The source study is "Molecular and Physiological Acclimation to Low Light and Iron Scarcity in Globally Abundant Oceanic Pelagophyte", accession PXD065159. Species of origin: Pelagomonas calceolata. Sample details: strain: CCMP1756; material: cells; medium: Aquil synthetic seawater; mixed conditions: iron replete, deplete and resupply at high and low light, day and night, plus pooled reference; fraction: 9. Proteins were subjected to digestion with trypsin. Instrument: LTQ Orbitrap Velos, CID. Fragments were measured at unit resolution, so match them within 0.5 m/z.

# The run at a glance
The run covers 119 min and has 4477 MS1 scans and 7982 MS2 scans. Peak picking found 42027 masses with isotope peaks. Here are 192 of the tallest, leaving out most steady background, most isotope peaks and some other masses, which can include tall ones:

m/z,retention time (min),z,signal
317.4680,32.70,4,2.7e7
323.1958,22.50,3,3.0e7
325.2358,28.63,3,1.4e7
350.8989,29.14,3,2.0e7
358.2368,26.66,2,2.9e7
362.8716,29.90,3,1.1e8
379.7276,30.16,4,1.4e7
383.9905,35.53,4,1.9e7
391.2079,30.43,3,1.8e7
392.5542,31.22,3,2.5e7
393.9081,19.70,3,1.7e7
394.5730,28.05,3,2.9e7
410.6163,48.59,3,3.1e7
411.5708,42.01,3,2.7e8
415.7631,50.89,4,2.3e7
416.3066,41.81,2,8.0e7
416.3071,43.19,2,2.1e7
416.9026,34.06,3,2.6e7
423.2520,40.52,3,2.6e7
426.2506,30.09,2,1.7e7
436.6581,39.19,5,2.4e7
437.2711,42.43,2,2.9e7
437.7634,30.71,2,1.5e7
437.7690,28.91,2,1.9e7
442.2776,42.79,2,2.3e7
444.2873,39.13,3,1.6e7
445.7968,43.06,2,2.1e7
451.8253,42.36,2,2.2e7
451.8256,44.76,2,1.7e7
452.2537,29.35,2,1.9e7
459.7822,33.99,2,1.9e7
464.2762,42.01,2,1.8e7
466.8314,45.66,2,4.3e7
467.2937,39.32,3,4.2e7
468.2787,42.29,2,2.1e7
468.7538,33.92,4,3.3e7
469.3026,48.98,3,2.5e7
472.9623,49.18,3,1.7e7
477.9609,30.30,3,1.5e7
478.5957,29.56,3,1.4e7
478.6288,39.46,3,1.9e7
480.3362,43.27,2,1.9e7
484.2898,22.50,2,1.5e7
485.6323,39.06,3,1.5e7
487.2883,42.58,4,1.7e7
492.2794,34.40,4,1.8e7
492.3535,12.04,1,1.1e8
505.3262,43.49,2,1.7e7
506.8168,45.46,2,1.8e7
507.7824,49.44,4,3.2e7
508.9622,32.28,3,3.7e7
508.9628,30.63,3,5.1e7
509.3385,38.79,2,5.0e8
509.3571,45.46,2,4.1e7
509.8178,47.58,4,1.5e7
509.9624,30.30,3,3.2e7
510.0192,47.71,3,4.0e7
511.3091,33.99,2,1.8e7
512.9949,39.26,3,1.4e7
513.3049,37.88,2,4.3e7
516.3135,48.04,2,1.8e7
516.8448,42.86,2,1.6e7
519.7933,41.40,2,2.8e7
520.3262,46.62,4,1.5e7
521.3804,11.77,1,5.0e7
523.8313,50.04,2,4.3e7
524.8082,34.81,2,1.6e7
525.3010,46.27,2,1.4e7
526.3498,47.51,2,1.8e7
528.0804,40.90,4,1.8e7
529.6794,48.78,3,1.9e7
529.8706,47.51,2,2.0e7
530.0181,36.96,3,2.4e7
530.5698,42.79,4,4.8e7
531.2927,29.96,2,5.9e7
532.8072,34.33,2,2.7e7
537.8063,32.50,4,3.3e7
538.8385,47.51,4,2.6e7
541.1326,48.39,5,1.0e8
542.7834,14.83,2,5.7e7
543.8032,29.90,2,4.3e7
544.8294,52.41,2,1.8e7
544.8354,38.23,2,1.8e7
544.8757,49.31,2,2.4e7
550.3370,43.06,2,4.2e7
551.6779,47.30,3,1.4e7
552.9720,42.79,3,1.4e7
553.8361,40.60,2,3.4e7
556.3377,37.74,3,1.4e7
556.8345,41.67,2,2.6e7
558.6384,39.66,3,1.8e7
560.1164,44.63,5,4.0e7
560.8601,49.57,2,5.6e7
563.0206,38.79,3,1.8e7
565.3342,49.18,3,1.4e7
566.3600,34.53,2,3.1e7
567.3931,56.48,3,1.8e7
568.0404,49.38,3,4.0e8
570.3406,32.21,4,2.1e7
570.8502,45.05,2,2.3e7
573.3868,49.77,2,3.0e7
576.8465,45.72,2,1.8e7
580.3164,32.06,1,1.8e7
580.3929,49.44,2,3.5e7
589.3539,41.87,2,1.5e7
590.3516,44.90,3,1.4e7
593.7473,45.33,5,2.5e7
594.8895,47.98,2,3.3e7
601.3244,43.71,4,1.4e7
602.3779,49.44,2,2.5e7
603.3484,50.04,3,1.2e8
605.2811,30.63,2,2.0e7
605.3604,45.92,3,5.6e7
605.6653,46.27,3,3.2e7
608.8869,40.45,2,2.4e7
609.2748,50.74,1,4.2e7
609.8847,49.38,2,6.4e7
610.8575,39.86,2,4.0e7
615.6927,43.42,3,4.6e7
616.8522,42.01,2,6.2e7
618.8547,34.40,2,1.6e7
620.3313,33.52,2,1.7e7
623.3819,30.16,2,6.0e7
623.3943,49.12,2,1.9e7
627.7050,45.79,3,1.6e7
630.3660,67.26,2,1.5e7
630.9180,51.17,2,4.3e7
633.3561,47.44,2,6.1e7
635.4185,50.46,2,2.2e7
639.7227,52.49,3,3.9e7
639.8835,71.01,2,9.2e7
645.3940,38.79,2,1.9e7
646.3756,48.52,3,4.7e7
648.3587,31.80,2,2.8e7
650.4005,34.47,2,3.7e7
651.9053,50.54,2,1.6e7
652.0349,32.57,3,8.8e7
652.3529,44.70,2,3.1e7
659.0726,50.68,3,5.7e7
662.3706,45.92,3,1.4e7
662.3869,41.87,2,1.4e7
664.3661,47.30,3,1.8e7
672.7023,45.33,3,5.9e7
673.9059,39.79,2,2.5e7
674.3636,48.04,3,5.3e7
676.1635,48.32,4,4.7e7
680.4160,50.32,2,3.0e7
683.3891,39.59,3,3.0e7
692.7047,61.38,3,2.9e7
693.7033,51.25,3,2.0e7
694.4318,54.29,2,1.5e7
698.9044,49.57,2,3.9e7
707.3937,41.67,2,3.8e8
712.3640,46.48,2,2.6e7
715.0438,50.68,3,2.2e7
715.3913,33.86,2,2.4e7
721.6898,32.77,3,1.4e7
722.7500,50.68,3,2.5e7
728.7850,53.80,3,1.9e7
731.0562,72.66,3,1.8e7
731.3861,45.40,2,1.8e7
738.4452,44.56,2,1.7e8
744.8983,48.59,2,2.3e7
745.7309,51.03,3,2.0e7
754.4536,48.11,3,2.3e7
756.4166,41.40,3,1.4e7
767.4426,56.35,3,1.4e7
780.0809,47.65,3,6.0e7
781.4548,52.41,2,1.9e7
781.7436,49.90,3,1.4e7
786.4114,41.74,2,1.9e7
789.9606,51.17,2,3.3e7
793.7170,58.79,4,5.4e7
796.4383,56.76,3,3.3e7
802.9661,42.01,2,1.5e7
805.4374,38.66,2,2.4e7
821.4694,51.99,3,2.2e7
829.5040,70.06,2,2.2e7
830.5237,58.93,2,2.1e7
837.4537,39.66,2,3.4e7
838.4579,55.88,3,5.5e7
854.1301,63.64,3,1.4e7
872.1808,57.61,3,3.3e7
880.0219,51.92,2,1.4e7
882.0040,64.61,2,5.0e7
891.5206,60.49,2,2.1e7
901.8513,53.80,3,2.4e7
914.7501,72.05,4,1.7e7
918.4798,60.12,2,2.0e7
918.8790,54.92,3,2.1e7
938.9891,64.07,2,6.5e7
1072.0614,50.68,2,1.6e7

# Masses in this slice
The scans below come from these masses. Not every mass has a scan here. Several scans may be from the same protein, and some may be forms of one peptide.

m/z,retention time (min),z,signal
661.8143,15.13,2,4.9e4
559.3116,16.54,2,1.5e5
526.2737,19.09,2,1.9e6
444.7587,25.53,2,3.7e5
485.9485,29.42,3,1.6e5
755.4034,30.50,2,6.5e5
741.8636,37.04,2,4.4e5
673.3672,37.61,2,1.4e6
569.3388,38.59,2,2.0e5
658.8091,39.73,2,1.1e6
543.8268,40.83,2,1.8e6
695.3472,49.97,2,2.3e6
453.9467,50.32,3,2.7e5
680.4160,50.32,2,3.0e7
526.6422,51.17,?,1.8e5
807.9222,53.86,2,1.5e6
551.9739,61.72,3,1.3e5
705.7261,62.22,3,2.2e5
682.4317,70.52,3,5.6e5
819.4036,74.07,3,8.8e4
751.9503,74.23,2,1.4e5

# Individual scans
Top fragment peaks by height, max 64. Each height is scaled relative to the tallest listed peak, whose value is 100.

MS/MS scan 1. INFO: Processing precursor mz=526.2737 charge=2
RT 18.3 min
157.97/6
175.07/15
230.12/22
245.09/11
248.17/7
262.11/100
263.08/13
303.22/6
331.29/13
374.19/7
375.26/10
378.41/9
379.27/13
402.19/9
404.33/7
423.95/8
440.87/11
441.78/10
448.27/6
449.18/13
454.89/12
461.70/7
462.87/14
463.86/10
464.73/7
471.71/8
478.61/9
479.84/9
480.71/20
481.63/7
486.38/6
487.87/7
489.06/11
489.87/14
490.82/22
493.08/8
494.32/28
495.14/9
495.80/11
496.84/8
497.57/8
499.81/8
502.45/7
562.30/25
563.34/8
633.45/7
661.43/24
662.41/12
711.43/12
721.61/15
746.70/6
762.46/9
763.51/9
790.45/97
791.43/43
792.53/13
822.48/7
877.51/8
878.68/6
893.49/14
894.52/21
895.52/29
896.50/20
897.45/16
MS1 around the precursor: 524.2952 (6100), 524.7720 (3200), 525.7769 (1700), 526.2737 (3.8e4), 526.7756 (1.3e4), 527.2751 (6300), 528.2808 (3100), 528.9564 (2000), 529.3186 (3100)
First choice: (+229.16)-TAC(+57.02)VESR (95%)
Peak identities:
mz,ion
175.07,y(1)+ +R
262.11,y(2)+ +S
331.29,b(1)+ +(+229.16)-T
402.19,b(2)+ +A
562.30,b(3)+ +C(+57.02)
661.43,b(4)+ +V
790.45,b(5)+ +E
877.51,b(6)+ +S
303.22,a(1)+
563.34,b(3)+ iso1
662.41,b(4)+ iso1
791.43,b(5)+ iso1

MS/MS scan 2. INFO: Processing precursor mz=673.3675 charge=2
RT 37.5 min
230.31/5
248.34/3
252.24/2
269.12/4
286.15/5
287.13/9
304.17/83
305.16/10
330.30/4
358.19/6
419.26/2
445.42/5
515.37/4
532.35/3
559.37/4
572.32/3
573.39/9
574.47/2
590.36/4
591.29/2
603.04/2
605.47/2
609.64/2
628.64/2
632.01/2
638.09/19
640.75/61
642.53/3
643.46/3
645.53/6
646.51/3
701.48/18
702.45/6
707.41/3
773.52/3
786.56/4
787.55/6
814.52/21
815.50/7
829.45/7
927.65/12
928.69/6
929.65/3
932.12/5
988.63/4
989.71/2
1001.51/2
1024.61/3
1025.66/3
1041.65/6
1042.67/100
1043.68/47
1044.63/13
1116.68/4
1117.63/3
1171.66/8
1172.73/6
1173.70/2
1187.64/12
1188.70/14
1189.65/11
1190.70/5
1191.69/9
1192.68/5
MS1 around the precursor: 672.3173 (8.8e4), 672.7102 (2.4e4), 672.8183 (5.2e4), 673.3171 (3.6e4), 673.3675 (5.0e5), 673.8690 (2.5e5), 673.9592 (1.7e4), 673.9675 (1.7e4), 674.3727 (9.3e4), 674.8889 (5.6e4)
First choice: (+229.16)-GASQQILDER (99%)
Peak identities:
mz,ion
304.17,y(2)+ +ER
419.26,y(3)+ +D
532.35,y(4)+ +L
645.53,y(5)+ +I
773.52,y(6)+ +Q
988.63,y(8)+ +SQ
445.42,b(3)+ +(+229.16)-GAS
573.39,b(4)+ +Q
701.48,b(5)+ +Q
814.52,b(6)+ +I
927.65,b(7)+ +L
1042.67,b(8)+ +D
1171.66,b(9)+ +E
286.15,y(2)-H2O+
515.37,y(4)-NH3+
1041.65,y(9)-H2O+
1024.61,b(8)-H2O+
1025.66,b(8)-NH3+
330.30,a(2)+
786.56,a(6)+
287.13,b(1)+ or y(2)-NH3+
574.47,b(4)+ iso1
646.51,y(5)+ iso1
702.45,b(5)+ iso1
815.50,b(6)+ iso1
928.69,b(7)+ iso1
989.71,y(8)+ iso1
1043.68,b(8)+ iso1
1172.73,b(9)+ iso1

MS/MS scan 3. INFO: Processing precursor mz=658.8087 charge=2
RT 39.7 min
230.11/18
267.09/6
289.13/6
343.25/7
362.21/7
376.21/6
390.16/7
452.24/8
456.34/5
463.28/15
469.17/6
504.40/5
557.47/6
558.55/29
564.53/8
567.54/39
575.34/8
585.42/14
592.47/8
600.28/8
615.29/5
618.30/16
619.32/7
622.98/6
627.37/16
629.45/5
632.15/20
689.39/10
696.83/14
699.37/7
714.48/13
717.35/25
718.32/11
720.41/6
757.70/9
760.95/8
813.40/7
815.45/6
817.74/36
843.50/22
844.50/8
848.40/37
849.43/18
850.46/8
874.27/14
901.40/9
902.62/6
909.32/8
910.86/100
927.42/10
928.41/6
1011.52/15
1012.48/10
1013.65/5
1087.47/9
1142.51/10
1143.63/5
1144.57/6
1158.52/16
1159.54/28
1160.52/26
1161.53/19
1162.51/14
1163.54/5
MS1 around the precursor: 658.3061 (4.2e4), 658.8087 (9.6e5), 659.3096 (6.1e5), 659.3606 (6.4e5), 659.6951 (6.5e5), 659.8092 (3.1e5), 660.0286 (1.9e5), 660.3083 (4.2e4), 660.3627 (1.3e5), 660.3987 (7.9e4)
First choice: (+229.16)-C(+57.02)NNVMYMR (99%)
Peak identities:
mz,ion
469.17,y(3)+ +YMR
813.40,y(6)+ +NVM
927.42,y(7)+ +N
390.16,b(1)+ +(+229.16)-C(+57.02)
504.40,b(2)+ +N
618.30,b(3)+ +N
717.35,b(4)+ +V
848.40,b(5)+ +M
1011.52,b(6)+ +Y
1142.51,b(7)+ +M
289.13,y(2)-NH3+
452.24,y(3)-NH3+
909.32,y(7)-H2O+
362.21,a(1)+
689.39,a(4)+
600.28,y(4)+ or b(3)-H2O+
619.32,b(3)+ iso1
718.32,b(4)+ iso1
849.43,b(5)+ iso1
928.41,y(7)+ iso1
1012.48,b(6)+ iso1
1143.63,b(7)+ iso1

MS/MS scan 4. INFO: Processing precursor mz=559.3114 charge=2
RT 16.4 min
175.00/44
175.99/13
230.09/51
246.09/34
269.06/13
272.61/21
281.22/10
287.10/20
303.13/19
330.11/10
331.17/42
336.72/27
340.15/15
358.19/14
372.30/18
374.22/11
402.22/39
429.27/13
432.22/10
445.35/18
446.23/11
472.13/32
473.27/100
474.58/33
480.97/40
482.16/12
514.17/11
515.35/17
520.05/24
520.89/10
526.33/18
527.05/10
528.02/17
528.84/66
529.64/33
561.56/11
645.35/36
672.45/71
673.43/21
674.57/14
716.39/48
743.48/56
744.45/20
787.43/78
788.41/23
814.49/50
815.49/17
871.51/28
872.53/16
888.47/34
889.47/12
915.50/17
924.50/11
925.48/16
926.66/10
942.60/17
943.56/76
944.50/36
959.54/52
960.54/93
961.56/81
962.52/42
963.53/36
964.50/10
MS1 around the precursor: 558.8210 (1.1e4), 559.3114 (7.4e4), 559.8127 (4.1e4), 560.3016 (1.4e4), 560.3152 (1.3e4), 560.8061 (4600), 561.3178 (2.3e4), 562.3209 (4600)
First choice: (+229.16)-TAAAQAAER (99%)
Peak identities:
mz,ion
175.00,y(1)+ +R
446.23,y(4)+ +AAE
645.35,y(6)+ +AQ
716.39,y(7)+ +A
787.43,y(8)+ +A
331.17,b(1)+ +(+229.16)-T
402.22,b(2)+ +A
473.27,b(3)+ +A
672.45,b(5)+ +AQ
743.48,b(6)+ +A
814.49,b(7)+ +A
943.56,b(8)+ +E
358.19,y(3)-NH3+
429.27,y(4)-NH3+
526.33,b(4)-H2O+
925.48,b(8)-H2O+
374.22,a(2)+
445.35,a(3)+
915.50,a(8)+
673.43,b(5)+ iso1
744.45,b(6)+ iso1
788.41,y(8)+ iso1
815.49,b(7)+ iso1
926.66,b(8)-H2O+ iso1
944.50,b(8)+ iso1

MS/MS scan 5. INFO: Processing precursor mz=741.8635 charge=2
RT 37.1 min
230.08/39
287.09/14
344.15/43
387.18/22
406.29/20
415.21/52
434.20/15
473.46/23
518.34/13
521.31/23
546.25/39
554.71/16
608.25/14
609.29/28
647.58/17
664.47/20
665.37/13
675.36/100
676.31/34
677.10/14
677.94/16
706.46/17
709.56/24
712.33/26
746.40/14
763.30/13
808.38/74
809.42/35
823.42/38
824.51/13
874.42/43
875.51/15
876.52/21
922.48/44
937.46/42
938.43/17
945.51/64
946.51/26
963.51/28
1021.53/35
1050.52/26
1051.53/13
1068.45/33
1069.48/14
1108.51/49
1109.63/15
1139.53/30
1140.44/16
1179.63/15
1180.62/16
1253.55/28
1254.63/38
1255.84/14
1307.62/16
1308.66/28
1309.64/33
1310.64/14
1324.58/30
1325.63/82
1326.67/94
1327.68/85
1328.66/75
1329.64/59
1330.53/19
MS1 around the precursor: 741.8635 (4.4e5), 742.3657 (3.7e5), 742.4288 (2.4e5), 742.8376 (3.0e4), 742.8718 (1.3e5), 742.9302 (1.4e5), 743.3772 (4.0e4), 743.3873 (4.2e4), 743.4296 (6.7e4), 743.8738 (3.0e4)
First choice: (+229.16)-NAMEAQAYAER (99%)
Peak identities:
mz,ion
609.29,y(5)+
808.38,y(7)+ +AQ
937.46,y(8)+ +E
1068.45,y(9)+ +M
1139.53,y(10)+ +A
344.15,b(1)+ +(+229.16)-N
415.21,b(2)+ +A
546.25,b(3)+ +M
675.36,b(4)+ +E
746.40,b(5)+ +A
874.42,b(6)+ +Q
945.51,b(7)+ +A
1108.51,b(8)+ +Y
1179.63,b(9)+ +A
1308.66,b(10)+ +E
287.09,y(2)-NH3+
521.31,y(4)-NH3+
387.18,a(2)+
518.34,a(3)+
676.31,b(4)+ iso1
809.42,y(7)+ iso1
875.51,b(6)+ iso1
938.43,y(8)+ iso1
946.51,b(7)+ iso1
1069.48,y(9)+ iso1
1109.63,b(8)+ iso1
1140.44,y(10)+ iso1

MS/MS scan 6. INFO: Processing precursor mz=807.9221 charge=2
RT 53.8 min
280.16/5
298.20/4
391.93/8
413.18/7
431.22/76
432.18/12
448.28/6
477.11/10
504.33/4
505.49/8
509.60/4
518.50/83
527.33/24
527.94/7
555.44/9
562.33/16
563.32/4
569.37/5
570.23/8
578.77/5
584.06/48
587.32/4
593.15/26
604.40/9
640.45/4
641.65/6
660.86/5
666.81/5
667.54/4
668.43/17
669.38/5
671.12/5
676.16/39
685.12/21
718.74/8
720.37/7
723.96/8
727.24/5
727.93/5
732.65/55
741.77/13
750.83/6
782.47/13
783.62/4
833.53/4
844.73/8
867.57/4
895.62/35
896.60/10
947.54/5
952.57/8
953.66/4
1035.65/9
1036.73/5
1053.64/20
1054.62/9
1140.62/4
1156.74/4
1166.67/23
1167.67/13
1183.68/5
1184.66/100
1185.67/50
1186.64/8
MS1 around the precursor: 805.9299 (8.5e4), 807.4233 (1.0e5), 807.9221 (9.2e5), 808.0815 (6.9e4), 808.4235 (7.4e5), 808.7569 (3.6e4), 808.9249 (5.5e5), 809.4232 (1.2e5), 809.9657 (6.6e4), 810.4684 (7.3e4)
First choice: (+229.16)-TSHINLGTMPSLD (99%)
Peak identities:
mz,ion
431.22,y(4)+
562.33,y(5)+ +M
720.37,y(7)+ +GT
833.53,y(8)+ +L
947.54,y(9)+ +N
555.44,b(3)+ +(+229.16)-TSH
668.43,b(4)+ +I
782.47,b(5)+ +N
895.62,b(6)+ +L
952.57,b(7)+ +G
477.11,b(7)++
1053.64,b(8)+ +T
1184.66,b(9)+ +M
593.15,b(9)++
685.12,b(11)++ +PS
413.18,y(4)-H2O+
1035.65,b(8)-H2O+
1166.67,b(9)-H2O+
527.33,a(3)+
640.45,a(4)+
867.57,a(6)+
1156.74,a(9)+
432.18,y(4)+ iso1
563.32,y(5)+ iso1
669.38,b(4)+ iso1
783.62,b(5)+ iso1
896.60,b(6)+ iso1
953.66,b(7)+ iso1
1054.62,b(8)+ iso1
1185.67,b(9)+ iso1

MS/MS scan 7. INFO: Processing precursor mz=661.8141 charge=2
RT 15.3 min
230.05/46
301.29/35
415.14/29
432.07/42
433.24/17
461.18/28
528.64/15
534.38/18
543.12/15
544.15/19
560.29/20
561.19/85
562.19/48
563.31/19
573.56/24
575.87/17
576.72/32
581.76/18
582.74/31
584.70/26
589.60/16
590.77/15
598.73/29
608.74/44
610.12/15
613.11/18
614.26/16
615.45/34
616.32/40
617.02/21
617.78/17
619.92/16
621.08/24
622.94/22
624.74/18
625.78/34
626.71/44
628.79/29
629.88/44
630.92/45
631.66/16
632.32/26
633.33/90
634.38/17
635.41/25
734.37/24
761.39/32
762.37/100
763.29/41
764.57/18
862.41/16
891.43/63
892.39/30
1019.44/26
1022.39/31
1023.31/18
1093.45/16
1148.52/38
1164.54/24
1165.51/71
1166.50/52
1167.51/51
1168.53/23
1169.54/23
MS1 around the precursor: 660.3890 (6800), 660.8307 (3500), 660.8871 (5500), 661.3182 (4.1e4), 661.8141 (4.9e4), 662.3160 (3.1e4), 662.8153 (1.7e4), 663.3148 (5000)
First choice: (+229.16)-AC(+57.02)TAEEQER (99%)
Peak identities:
mz,ion
561.19,y(4)+
761.39,y(6)+ +AE
862.41,y(7)+ +T
1022.39,y(8)+ +C(+57.02)
301.29,b(1)+ +(+229.16)-A
461.18,b(2)+ +C(+57.02)
633.33,b(4)+ +TA
762.37,b(5)+ +E
891.43,b(6)+ +E
1019.44,b(7)+ +Q
1148.52,b(8)+ +E
534.38,a(3)+
734.37,a(5)+
432.07,y(3)+ or y(7)++
544.15,y(4)-NH3+ or b(3)-H2O+
634.38,b(4)+ iso1
763.29,b(5)+ iso1
892.39,b(6)+ iso1
1023.31,y(8)+ iso1

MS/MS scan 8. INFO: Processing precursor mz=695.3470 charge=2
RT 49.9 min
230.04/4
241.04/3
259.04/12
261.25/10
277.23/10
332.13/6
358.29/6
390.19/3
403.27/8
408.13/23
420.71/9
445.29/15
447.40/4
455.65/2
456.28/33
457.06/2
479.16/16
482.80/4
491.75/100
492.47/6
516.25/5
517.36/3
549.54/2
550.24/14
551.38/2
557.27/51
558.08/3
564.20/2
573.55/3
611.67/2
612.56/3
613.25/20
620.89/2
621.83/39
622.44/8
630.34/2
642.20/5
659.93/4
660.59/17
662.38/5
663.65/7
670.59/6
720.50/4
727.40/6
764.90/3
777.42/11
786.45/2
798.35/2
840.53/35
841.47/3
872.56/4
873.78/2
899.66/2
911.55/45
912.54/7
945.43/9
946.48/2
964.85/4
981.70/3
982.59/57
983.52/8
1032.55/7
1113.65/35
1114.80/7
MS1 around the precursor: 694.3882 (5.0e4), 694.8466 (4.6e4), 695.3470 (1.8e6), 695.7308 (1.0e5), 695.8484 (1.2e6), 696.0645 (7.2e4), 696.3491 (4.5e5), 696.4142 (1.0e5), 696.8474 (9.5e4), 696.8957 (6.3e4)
First choice: (+229.16)-QSPAGGLAAMEE (99%)
Peak identities:
mz,ion
277.23,y(2)+ +EE
408.13,y(3)+ +M
479.16,y(4)+ +A
550.24,y(5)+ +A
720.50,y(7)+ +GL
777.42,y(8)+ +G
945.43,y(10)+ +PA
1032.55,y(11)+ +S
358.29,b(1)+ +(+229.16)-Q
445.29,b(2)+ +S
613.25,b(4)+ +PA
727.40,b(6)+ +GG
840.53,b(7)+ +L
911.55,b(8)+ +A
982.59,b(9)+ +A
1113.65,b(10)+ +M
259.04,y(2)-H2O+
390.19,y(3)-H2O+
551.38,y(5)+ iso1
841.47,b(7)+ iso1
912.54,b(8)+ iso1
946.48,y(10)+ iso1
983.52,b(9)+ iso1
1114.80,b(10)+ iso1

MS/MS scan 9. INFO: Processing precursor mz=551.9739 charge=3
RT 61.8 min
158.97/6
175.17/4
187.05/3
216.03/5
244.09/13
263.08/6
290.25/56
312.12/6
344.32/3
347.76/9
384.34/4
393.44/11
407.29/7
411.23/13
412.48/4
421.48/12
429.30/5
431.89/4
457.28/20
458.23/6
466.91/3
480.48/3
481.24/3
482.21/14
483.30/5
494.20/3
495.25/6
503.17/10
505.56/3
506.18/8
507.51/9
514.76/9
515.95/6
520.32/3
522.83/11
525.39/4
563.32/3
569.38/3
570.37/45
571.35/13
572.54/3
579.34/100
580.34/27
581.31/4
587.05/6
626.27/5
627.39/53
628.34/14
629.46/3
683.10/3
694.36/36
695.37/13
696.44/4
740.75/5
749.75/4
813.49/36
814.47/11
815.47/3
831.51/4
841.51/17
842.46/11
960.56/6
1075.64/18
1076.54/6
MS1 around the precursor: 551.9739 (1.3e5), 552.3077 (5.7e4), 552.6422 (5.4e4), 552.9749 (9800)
First choice: (+229.16)-NLIGWFDPAVHR (99%)
Peak identities:
mz,ion
175.17,y(1)+ +R
312.12,y(2)+ +H
411.23,y(3)+ +V
482.21,y(4)+ +A
579.34,y(5)+ +P
290.25,y(5)++
694.36,y(6)+ +D
347.76,y(6)++
841.51,y(7)+ +F
421.48,y(7)++
344.32,b(1)+ +(+229.16)-N
457.28,b(2)+ +L
570.37,b(3)+ +I
627.39,b(4)+ +G
813.49,b(5)+ +W
960.56,b(6)+ +F
1075.64,b(7)+ +D
429.30,a(2)+
458.23,b(2)+ iso1
483.30,y(4)+ iso1
571.35,b(3)+ iso1
580.34,y(5)+ iso1
628.34,b(4)+ iso1
695.37,y(6)+ iso1
814.47,b(5)+ iso1
842.46,y(7)+ iso1
1076.54,b(7)+ iso1

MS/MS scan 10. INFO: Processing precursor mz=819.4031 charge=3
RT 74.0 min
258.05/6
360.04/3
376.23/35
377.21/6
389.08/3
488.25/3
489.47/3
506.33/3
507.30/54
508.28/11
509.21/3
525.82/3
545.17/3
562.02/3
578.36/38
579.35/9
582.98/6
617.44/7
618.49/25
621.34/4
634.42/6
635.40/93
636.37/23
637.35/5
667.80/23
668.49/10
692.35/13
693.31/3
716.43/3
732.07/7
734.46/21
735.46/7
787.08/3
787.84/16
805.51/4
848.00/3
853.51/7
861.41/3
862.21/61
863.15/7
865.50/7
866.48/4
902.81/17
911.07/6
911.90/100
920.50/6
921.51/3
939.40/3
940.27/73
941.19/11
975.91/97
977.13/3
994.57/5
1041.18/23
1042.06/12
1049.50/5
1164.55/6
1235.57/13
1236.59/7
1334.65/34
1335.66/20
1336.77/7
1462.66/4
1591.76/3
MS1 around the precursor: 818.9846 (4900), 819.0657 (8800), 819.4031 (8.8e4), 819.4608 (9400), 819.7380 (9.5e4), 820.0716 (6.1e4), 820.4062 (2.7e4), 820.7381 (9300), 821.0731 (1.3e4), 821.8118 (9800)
First choice: (+229.16)-MMEALDEDAVQEMVGAMK(+229.16) (99%)
Peak identities:
mz,ion
376.23,y(1)+ +K(+229.16)
507.30,y(2)+ +M
578.36,y(3)+ +A
635.40,y(4)+ +G
734.46,y(5)+ +V
865.50,y(6)+ +M
994.57,y(7)+ +E
562.02,y(8)++ +Q
621.34,b(3)+ +(+229.16)-MME
692.35,b(4)+ +A
805.51,b(5)+ +L
920.50,b(6)+ +D
1049.50,b(7)+ +E
1164.55,b(8)+ +D
1235.57,b(9)+ +A
618.49,b(9)++
1334.65,b(10)+ +V
667.80,b(10)++
1462.66,b(11)+ +Q
732.07,b(11)++
1591.76,b(12)+ +E
862.21,b(13)++ +M
911.90,b(14)++ +V
940.27,b(15)++ +G
975.91,b(16)++ +A
1041.18,b(17)++ +M
617.44,y(4)-H2O+
716.43,y(5)-H2O+
787.84,b(12)-H2O++ or b(12)-NH3++
902.81,b(14)-H2O++ or b(14)-NH3++
377.21,y(1)+ iso1
508.28,y(2)+ iso1
579.35,y(3)+ iso1
636.37,y(4)+ iso1
693.31,b(4)+ iso1
735.46,y(5)+ iso1
866.48,y(6)+ iso1
921.51,b(6)+ iso1
1236.59,b(9)+ iso1
1335.66,b(10)+ iso1

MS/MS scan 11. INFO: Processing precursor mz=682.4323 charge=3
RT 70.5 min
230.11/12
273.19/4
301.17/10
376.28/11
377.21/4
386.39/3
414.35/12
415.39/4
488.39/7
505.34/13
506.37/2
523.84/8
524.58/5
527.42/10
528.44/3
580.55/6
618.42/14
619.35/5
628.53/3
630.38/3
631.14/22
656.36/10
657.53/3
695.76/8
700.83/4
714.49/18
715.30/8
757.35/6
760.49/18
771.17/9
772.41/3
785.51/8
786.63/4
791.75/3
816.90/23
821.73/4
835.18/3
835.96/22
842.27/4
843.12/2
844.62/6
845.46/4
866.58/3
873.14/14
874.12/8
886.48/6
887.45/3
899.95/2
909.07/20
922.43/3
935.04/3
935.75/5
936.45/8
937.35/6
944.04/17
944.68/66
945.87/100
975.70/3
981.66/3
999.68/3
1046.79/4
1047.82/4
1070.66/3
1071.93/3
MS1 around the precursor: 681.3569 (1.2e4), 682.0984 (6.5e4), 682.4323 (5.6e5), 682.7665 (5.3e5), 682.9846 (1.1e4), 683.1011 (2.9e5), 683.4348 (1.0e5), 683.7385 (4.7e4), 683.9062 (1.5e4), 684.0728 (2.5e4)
First choice: (+229.16)-ALLEETLAK(+229.16)LEK(+229.16) (99%)
Peak identities:
mz,ion
376.28,y(1)+ +K(+229.16)
505.34,y(2)+ +E
618.42,y(3)+ +L
975.70,y(4)+ +K(+229.16)
1046.79,y(5)+ +A
523.84,y(5)++
580.55,y(6)++ +L
631.14,y(7)++ +T
695.76,y(8)++ +E
816.90,y(10)++ +LE
873.14,y(11)++ +L
301.17,b(1)+ +(+229.16)-A
414.35,b(2)+ +L
527.42,b(3)+ +L
656.36,b(4)+ +E
785.51,b(5)+ +E
886.48,b(6)+ +T
999.68,b(7)+ +L
1070.66,b(8)+ +A
714.49,b(9)++ +K(+229.16)
771.17,b(10)++ +L
835.96,b(11)++ +E
273.19,a(1)+
386.39,a(2)+
377.21,y(1)+ iso1
415.39,b(2)+ iso1
506.37,y(2)+ iso1
528.44,b(3)+ iso1
619.35,y(3)+ iso1
657.53,b(4)+ iso1
786.63,b(5)+ iso1
887.45,b(6)+ iso1

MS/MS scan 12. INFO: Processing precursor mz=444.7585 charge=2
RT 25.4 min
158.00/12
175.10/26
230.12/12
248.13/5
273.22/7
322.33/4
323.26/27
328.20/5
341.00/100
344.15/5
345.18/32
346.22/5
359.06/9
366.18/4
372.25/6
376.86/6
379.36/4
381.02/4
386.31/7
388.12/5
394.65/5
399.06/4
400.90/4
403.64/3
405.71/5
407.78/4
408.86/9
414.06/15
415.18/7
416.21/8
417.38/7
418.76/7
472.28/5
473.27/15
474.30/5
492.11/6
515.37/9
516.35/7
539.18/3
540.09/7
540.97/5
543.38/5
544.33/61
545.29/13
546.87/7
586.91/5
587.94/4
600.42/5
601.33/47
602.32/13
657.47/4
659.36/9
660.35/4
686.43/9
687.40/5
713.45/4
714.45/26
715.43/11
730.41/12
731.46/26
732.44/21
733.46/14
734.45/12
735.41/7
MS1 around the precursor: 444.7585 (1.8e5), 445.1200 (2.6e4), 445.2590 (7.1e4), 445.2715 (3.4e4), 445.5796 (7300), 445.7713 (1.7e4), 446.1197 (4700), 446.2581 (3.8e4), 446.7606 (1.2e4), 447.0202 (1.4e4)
First choice: (+229.16)-DAGAGIR (75%) or (+229.16)-DAGAAVR (15%) or (+229.16)-DAGGLAR (5%)
Peak identities under the best match:
mz,ion
175.10,y(1)+ +R
544.33,y(6)+
601.33,b(5)+
714.45,b(6)+ +I
158.00,y(1)-NH3+
328.20,y(3)-NH3+
686.43,a(6)+
345.18,y(3)+ or b(1)+
473.27,b(3)+ or y(5)+
545.29,y(6)+ iso1
602.32,b(5)+ iso1
715.43,b(6)+ iso1

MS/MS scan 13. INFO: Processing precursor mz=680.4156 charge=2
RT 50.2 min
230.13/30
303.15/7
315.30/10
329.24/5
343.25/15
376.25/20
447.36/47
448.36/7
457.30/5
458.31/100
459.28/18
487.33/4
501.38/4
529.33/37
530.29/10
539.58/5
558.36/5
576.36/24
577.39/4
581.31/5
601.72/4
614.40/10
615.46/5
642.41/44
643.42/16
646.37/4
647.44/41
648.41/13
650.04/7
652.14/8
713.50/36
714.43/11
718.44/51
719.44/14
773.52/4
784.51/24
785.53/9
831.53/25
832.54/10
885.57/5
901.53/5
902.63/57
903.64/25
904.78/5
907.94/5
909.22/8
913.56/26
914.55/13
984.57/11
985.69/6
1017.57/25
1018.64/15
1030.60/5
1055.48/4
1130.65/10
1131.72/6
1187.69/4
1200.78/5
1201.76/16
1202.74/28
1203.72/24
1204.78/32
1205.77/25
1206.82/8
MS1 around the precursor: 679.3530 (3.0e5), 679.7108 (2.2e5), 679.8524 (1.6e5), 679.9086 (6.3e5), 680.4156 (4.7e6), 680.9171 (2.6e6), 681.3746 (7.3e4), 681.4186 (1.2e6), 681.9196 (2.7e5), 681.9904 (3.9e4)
First choice: (+229.16)-IDALAAEAK(+229.16) (99%)
Peak identities:
mz,ion
376.25,y(1)+ +K(+229.16)
447.36,y(2)+ +A
576.36,y(3)+ +E
647.44,y(4)+ +A
718.44,y(5)+ +A
831.53,y(6)+ +L
902.63,y(7)+ +A
1017.57,y(8)+ +D
343.25,b(1)+ +(+229.16)-I
458.31,b(2)+ +D
529.33,b(3)+ +A
642.41,b(4)+ +L
713.50,b(5)+ +A
784.51,b(6)+ +A
913.56,b(7)+ +E
984.57,b(8)+ +A
558.36,y(3)-H2O+
315.30,a(1)+
501.38,a(3)+
614.40,a(4)+
448.36,y(2)+ iso1
459.28,b(2)+ iso1
530.29,b(3)+ iso1
577.39,y(3)+ iso1
643.42,b(4)+ iso1
648.41,y(4)+ iso1
714.43,b(5)+ iso1
719.44,y(5)+ iso1
785.53,b(6)+ iso1
832.54,y(6)+ iso1
903.64,y(7)+ iso1
914.55,b(7)+ iso1
985.69,b(8)+ iso1
1018.64,y(8)+ iso1

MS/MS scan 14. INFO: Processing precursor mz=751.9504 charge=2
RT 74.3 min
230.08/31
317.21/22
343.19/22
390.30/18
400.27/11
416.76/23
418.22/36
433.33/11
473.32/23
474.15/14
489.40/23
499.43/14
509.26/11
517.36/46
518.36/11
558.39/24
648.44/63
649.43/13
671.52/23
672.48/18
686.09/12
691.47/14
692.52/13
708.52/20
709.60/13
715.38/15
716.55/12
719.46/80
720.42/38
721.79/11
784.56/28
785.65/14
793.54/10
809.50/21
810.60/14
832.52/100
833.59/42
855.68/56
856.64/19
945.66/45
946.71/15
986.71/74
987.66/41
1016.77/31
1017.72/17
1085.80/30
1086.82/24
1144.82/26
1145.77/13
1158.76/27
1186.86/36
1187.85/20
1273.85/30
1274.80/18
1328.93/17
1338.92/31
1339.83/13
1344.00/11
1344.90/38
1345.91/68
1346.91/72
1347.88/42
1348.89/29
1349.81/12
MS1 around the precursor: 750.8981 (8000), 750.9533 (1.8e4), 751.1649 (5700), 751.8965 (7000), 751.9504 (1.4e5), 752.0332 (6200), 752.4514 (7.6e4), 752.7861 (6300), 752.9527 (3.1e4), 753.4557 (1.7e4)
First choice: (+229.16)-STVMALLAQIAR (99%)
Peak identities:
mz,ion
558.39,y(5)+
671.52,y(6)+ +L
784.56,y(7)+ +L
855.68,y(8)+ +A
986.71,y(9)+ +M
1085.80,y(10)+ +V
1186.86,y(11)+ +T
317.21,b(1)+ +(+229.16)-S
418.22,b(2)+ +T
517.36,b(3)+ +V
648.44,b(4)+ +M
719.46,b(5)+ +A
832.52,b(6)+ +L
945.66,b(7)+ +L
1016.77,b(8)+ +A
1144.82,b(9)+ +Q
1328.93,b(11)+ +IA
400.27,b(2)-H2O+
499.43,b(3)-H2O+
390.30,a(2)+
489.40,a(3)+
691.47,a(5)+
518.36,b(3)+ iso1
649.43,b(4)+ iso1
720.42,b(5)+ iso1
785.65,y(7)+ iso1
833.59,b(6)+ iso1
856.64,y(8)+ iso1
946.71,b(7)+ iso1
987.66,y(9)+ iso1
1017.72,b(8)+ iso1
1086.82,y(10)+ iso1
1145.77,b(9)+ iso1
1187.85,y(11)+ iso1

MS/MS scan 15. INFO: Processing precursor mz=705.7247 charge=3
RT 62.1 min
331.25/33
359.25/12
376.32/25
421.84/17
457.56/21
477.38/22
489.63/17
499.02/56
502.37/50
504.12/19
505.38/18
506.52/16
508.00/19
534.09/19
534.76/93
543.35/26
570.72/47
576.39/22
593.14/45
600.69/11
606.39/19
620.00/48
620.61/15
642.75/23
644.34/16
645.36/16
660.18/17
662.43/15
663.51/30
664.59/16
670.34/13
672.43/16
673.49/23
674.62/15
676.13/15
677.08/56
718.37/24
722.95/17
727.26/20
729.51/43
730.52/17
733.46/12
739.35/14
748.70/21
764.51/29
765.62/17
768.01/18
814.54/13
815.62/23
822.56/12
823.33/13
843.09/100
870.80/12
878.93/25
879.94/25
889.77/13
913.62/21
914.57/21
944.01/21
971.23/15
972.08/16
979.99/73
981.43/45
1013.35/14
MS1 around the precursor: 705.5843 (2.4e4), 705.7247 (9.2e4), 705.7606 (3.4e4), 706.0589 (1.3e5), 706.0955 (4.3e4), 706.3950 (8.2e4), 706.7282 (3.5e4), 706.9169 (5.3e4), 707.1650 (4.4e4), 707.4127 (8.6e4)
First choice: (+229.16)-EIAEGLATAVVVASEDRR (99%)
Peak identities:
mz,ion
331.25,y(2)+ +RR
662.43,y(5)+ +SED
733.46,y(6)+ +A
822.56,y(16)++
878.93,y(17)++ +I
359.25,b(1)+ +(+229.16)-E
672.43,b(4)+ +IAE
729.51,b(5)+ +G
913.62,b(7)+ +LA
593.14,b(10)++ +TAV
971.23,b(17)++
645.36,y(5)-NH3+
543.35,b(3)+ or b(9)++
644.34,y(5)-H2O+ or a(4)+
730.52,b(5)+ iso1

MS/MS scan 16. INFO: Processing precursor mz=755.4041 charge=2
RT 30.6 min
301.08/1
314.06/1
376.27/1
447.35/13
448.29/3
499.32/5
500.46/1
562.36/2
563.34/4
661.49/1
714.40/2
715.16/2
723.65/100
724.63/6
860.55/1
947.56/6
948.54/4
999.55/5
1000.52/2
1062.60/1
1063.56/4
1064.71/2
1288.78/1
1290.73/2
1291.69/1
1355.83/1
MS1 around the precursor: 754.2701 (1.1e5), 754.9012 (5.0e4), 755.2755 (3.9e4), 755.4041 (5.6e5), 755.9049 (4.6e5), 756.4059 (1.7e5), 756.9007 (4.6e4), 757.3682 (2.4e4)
First choice: (+229.16)-AM(+15.99)DSAQVDAK(+229.16) (99%)
Peak identities:
mz,ion
376.27,y(1)+ +K(+229.16)
447.35,y(2)+ +A
562.36,y(3)+ +D
661.49,y(4)+ +V
947.56,y(7)+ +SAQ
448.29,b(2)+ +(+229.16)-AM(+15.99)
563.34,b(3)+ +D
948.54,b(7)+
1063.56,b(8)+ +D
1064.71,b(8)+ iso1

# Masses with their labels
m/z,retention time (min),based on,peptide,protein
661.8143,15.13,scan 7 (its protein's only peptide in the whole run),(+229.16)-AC(+57.02)TAEEQER,Hydroxylysine kinase (A0A8J2S3R8) (rests on one peptide)
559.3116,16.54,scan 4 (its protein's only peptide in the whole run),(+229.16)-TAAAQAAER,TRAF-type domain-containing protein (A0A8J2SKC4) (rests on one peptide)
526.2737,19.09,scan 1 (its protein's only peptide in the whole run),(+229.16)-TAC(+57.02)VESR,Dihydrolipoyl dehydrogenase (A0A7S3ZWC8) (rests on one peptide)
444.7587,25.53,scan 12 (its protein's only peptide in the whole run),(+229.16)-DAGAGIR (uncertain),"Cytochrome b5 heme-binding domain-containing protein (A0A8J2S7V8), if the peptide is right (rests on one peptide)"
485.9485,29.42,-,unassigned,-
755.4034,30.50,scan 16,(+229.16)-AM(+15.99)DSAQVDAK(+229.16),Uncharacterized protein (A0A7S3ZPH3)
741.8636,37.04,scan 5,(+229.16)-NAMEAQAYAER,UBA domain-containing protein (A0A8J2S6A4)
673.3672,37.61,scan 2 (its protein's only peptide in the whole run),(+229.16)-GASQQILDER,D-lactate dehydrogenase (cytochrome) (A0A7S3ZJ61) (rests on one peptide)
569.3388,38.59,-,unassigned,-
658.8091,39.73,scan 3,(+229.16)-C(+57.02)NNVMYMR,Sm protein F (A0A8J2SSZ4)
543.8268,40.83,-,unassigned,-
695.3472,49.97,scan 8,(+229.16)-QSPAGGLAAMEE,Sm protein F (A0A8J2SSZ4)
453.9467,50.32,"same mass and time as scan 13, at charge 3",(+229.16)-IDALAAEAK(+229.16),Uncharacterized protein (A0A7S3ZPH3)
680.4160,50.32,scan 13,(+229.16)-IDALAAEAK(+229.16),Uncharacterized protein (A0A7S3ZPH3)
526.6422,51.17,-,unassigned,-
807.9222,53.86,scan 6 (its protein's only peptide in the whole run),(+229.16)-TSHINLGTMPSLD,ATP-dependent Clp protease proteolytic subunit (A0A8J2T3N8) (rests on one peptide)
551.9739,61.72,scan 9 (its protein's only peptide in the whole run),(+229.16)-NLIGWFDPAVHR,WD repeat-containing protein 60 (A0A7S3ZPY4) (rests on one peptide)
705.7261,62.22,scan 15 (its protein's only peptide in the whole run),(+229.16)-EIAEGLATAVVVASEDRR,Glycerol-3-phosphate dehydrogenase [NAD(+)] (A0A8J2SZS8) (rests on one peptide)
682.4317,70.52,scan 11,(+229.16)-ALLEETLAK(+229.16)LEK(+229.16),UBA domain-containing protein (A0A8J2S6A4)
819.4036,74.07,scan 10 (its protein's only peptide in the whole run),(+229.16)-MMEALDEDAVQEMVGAMK(+229.16),STI1 domain-containing protein (A0A7S4A833) (rests on one peptide)
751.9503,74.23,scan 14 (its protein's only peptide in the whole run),(+229.16)-STVMALLAQIAR,EF-hand domain-containing protein (A0A8J2SSI3) (rests on one peptide)

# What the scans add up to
- Scans 3 and 8: 2 peptides of Sm protein F (PECAL_4P13990, A0A8J2SSZ4). These scans cover residues 464-483 of its 483 residues.
- Scans 5 and 11: 2 peptides of UBA domain-containing protein (PECAL_1P16660, A0A8J2S6A4). These scans cover residues 108-118 and 366-377 of its 387 residues.
- Scans 13 and 16: 2 peptides of Uncharacterized protein (PCAL00307_LOCUS5212, A0A7S3ZPH3). These scans cover residues 29-47 of its 105 residues.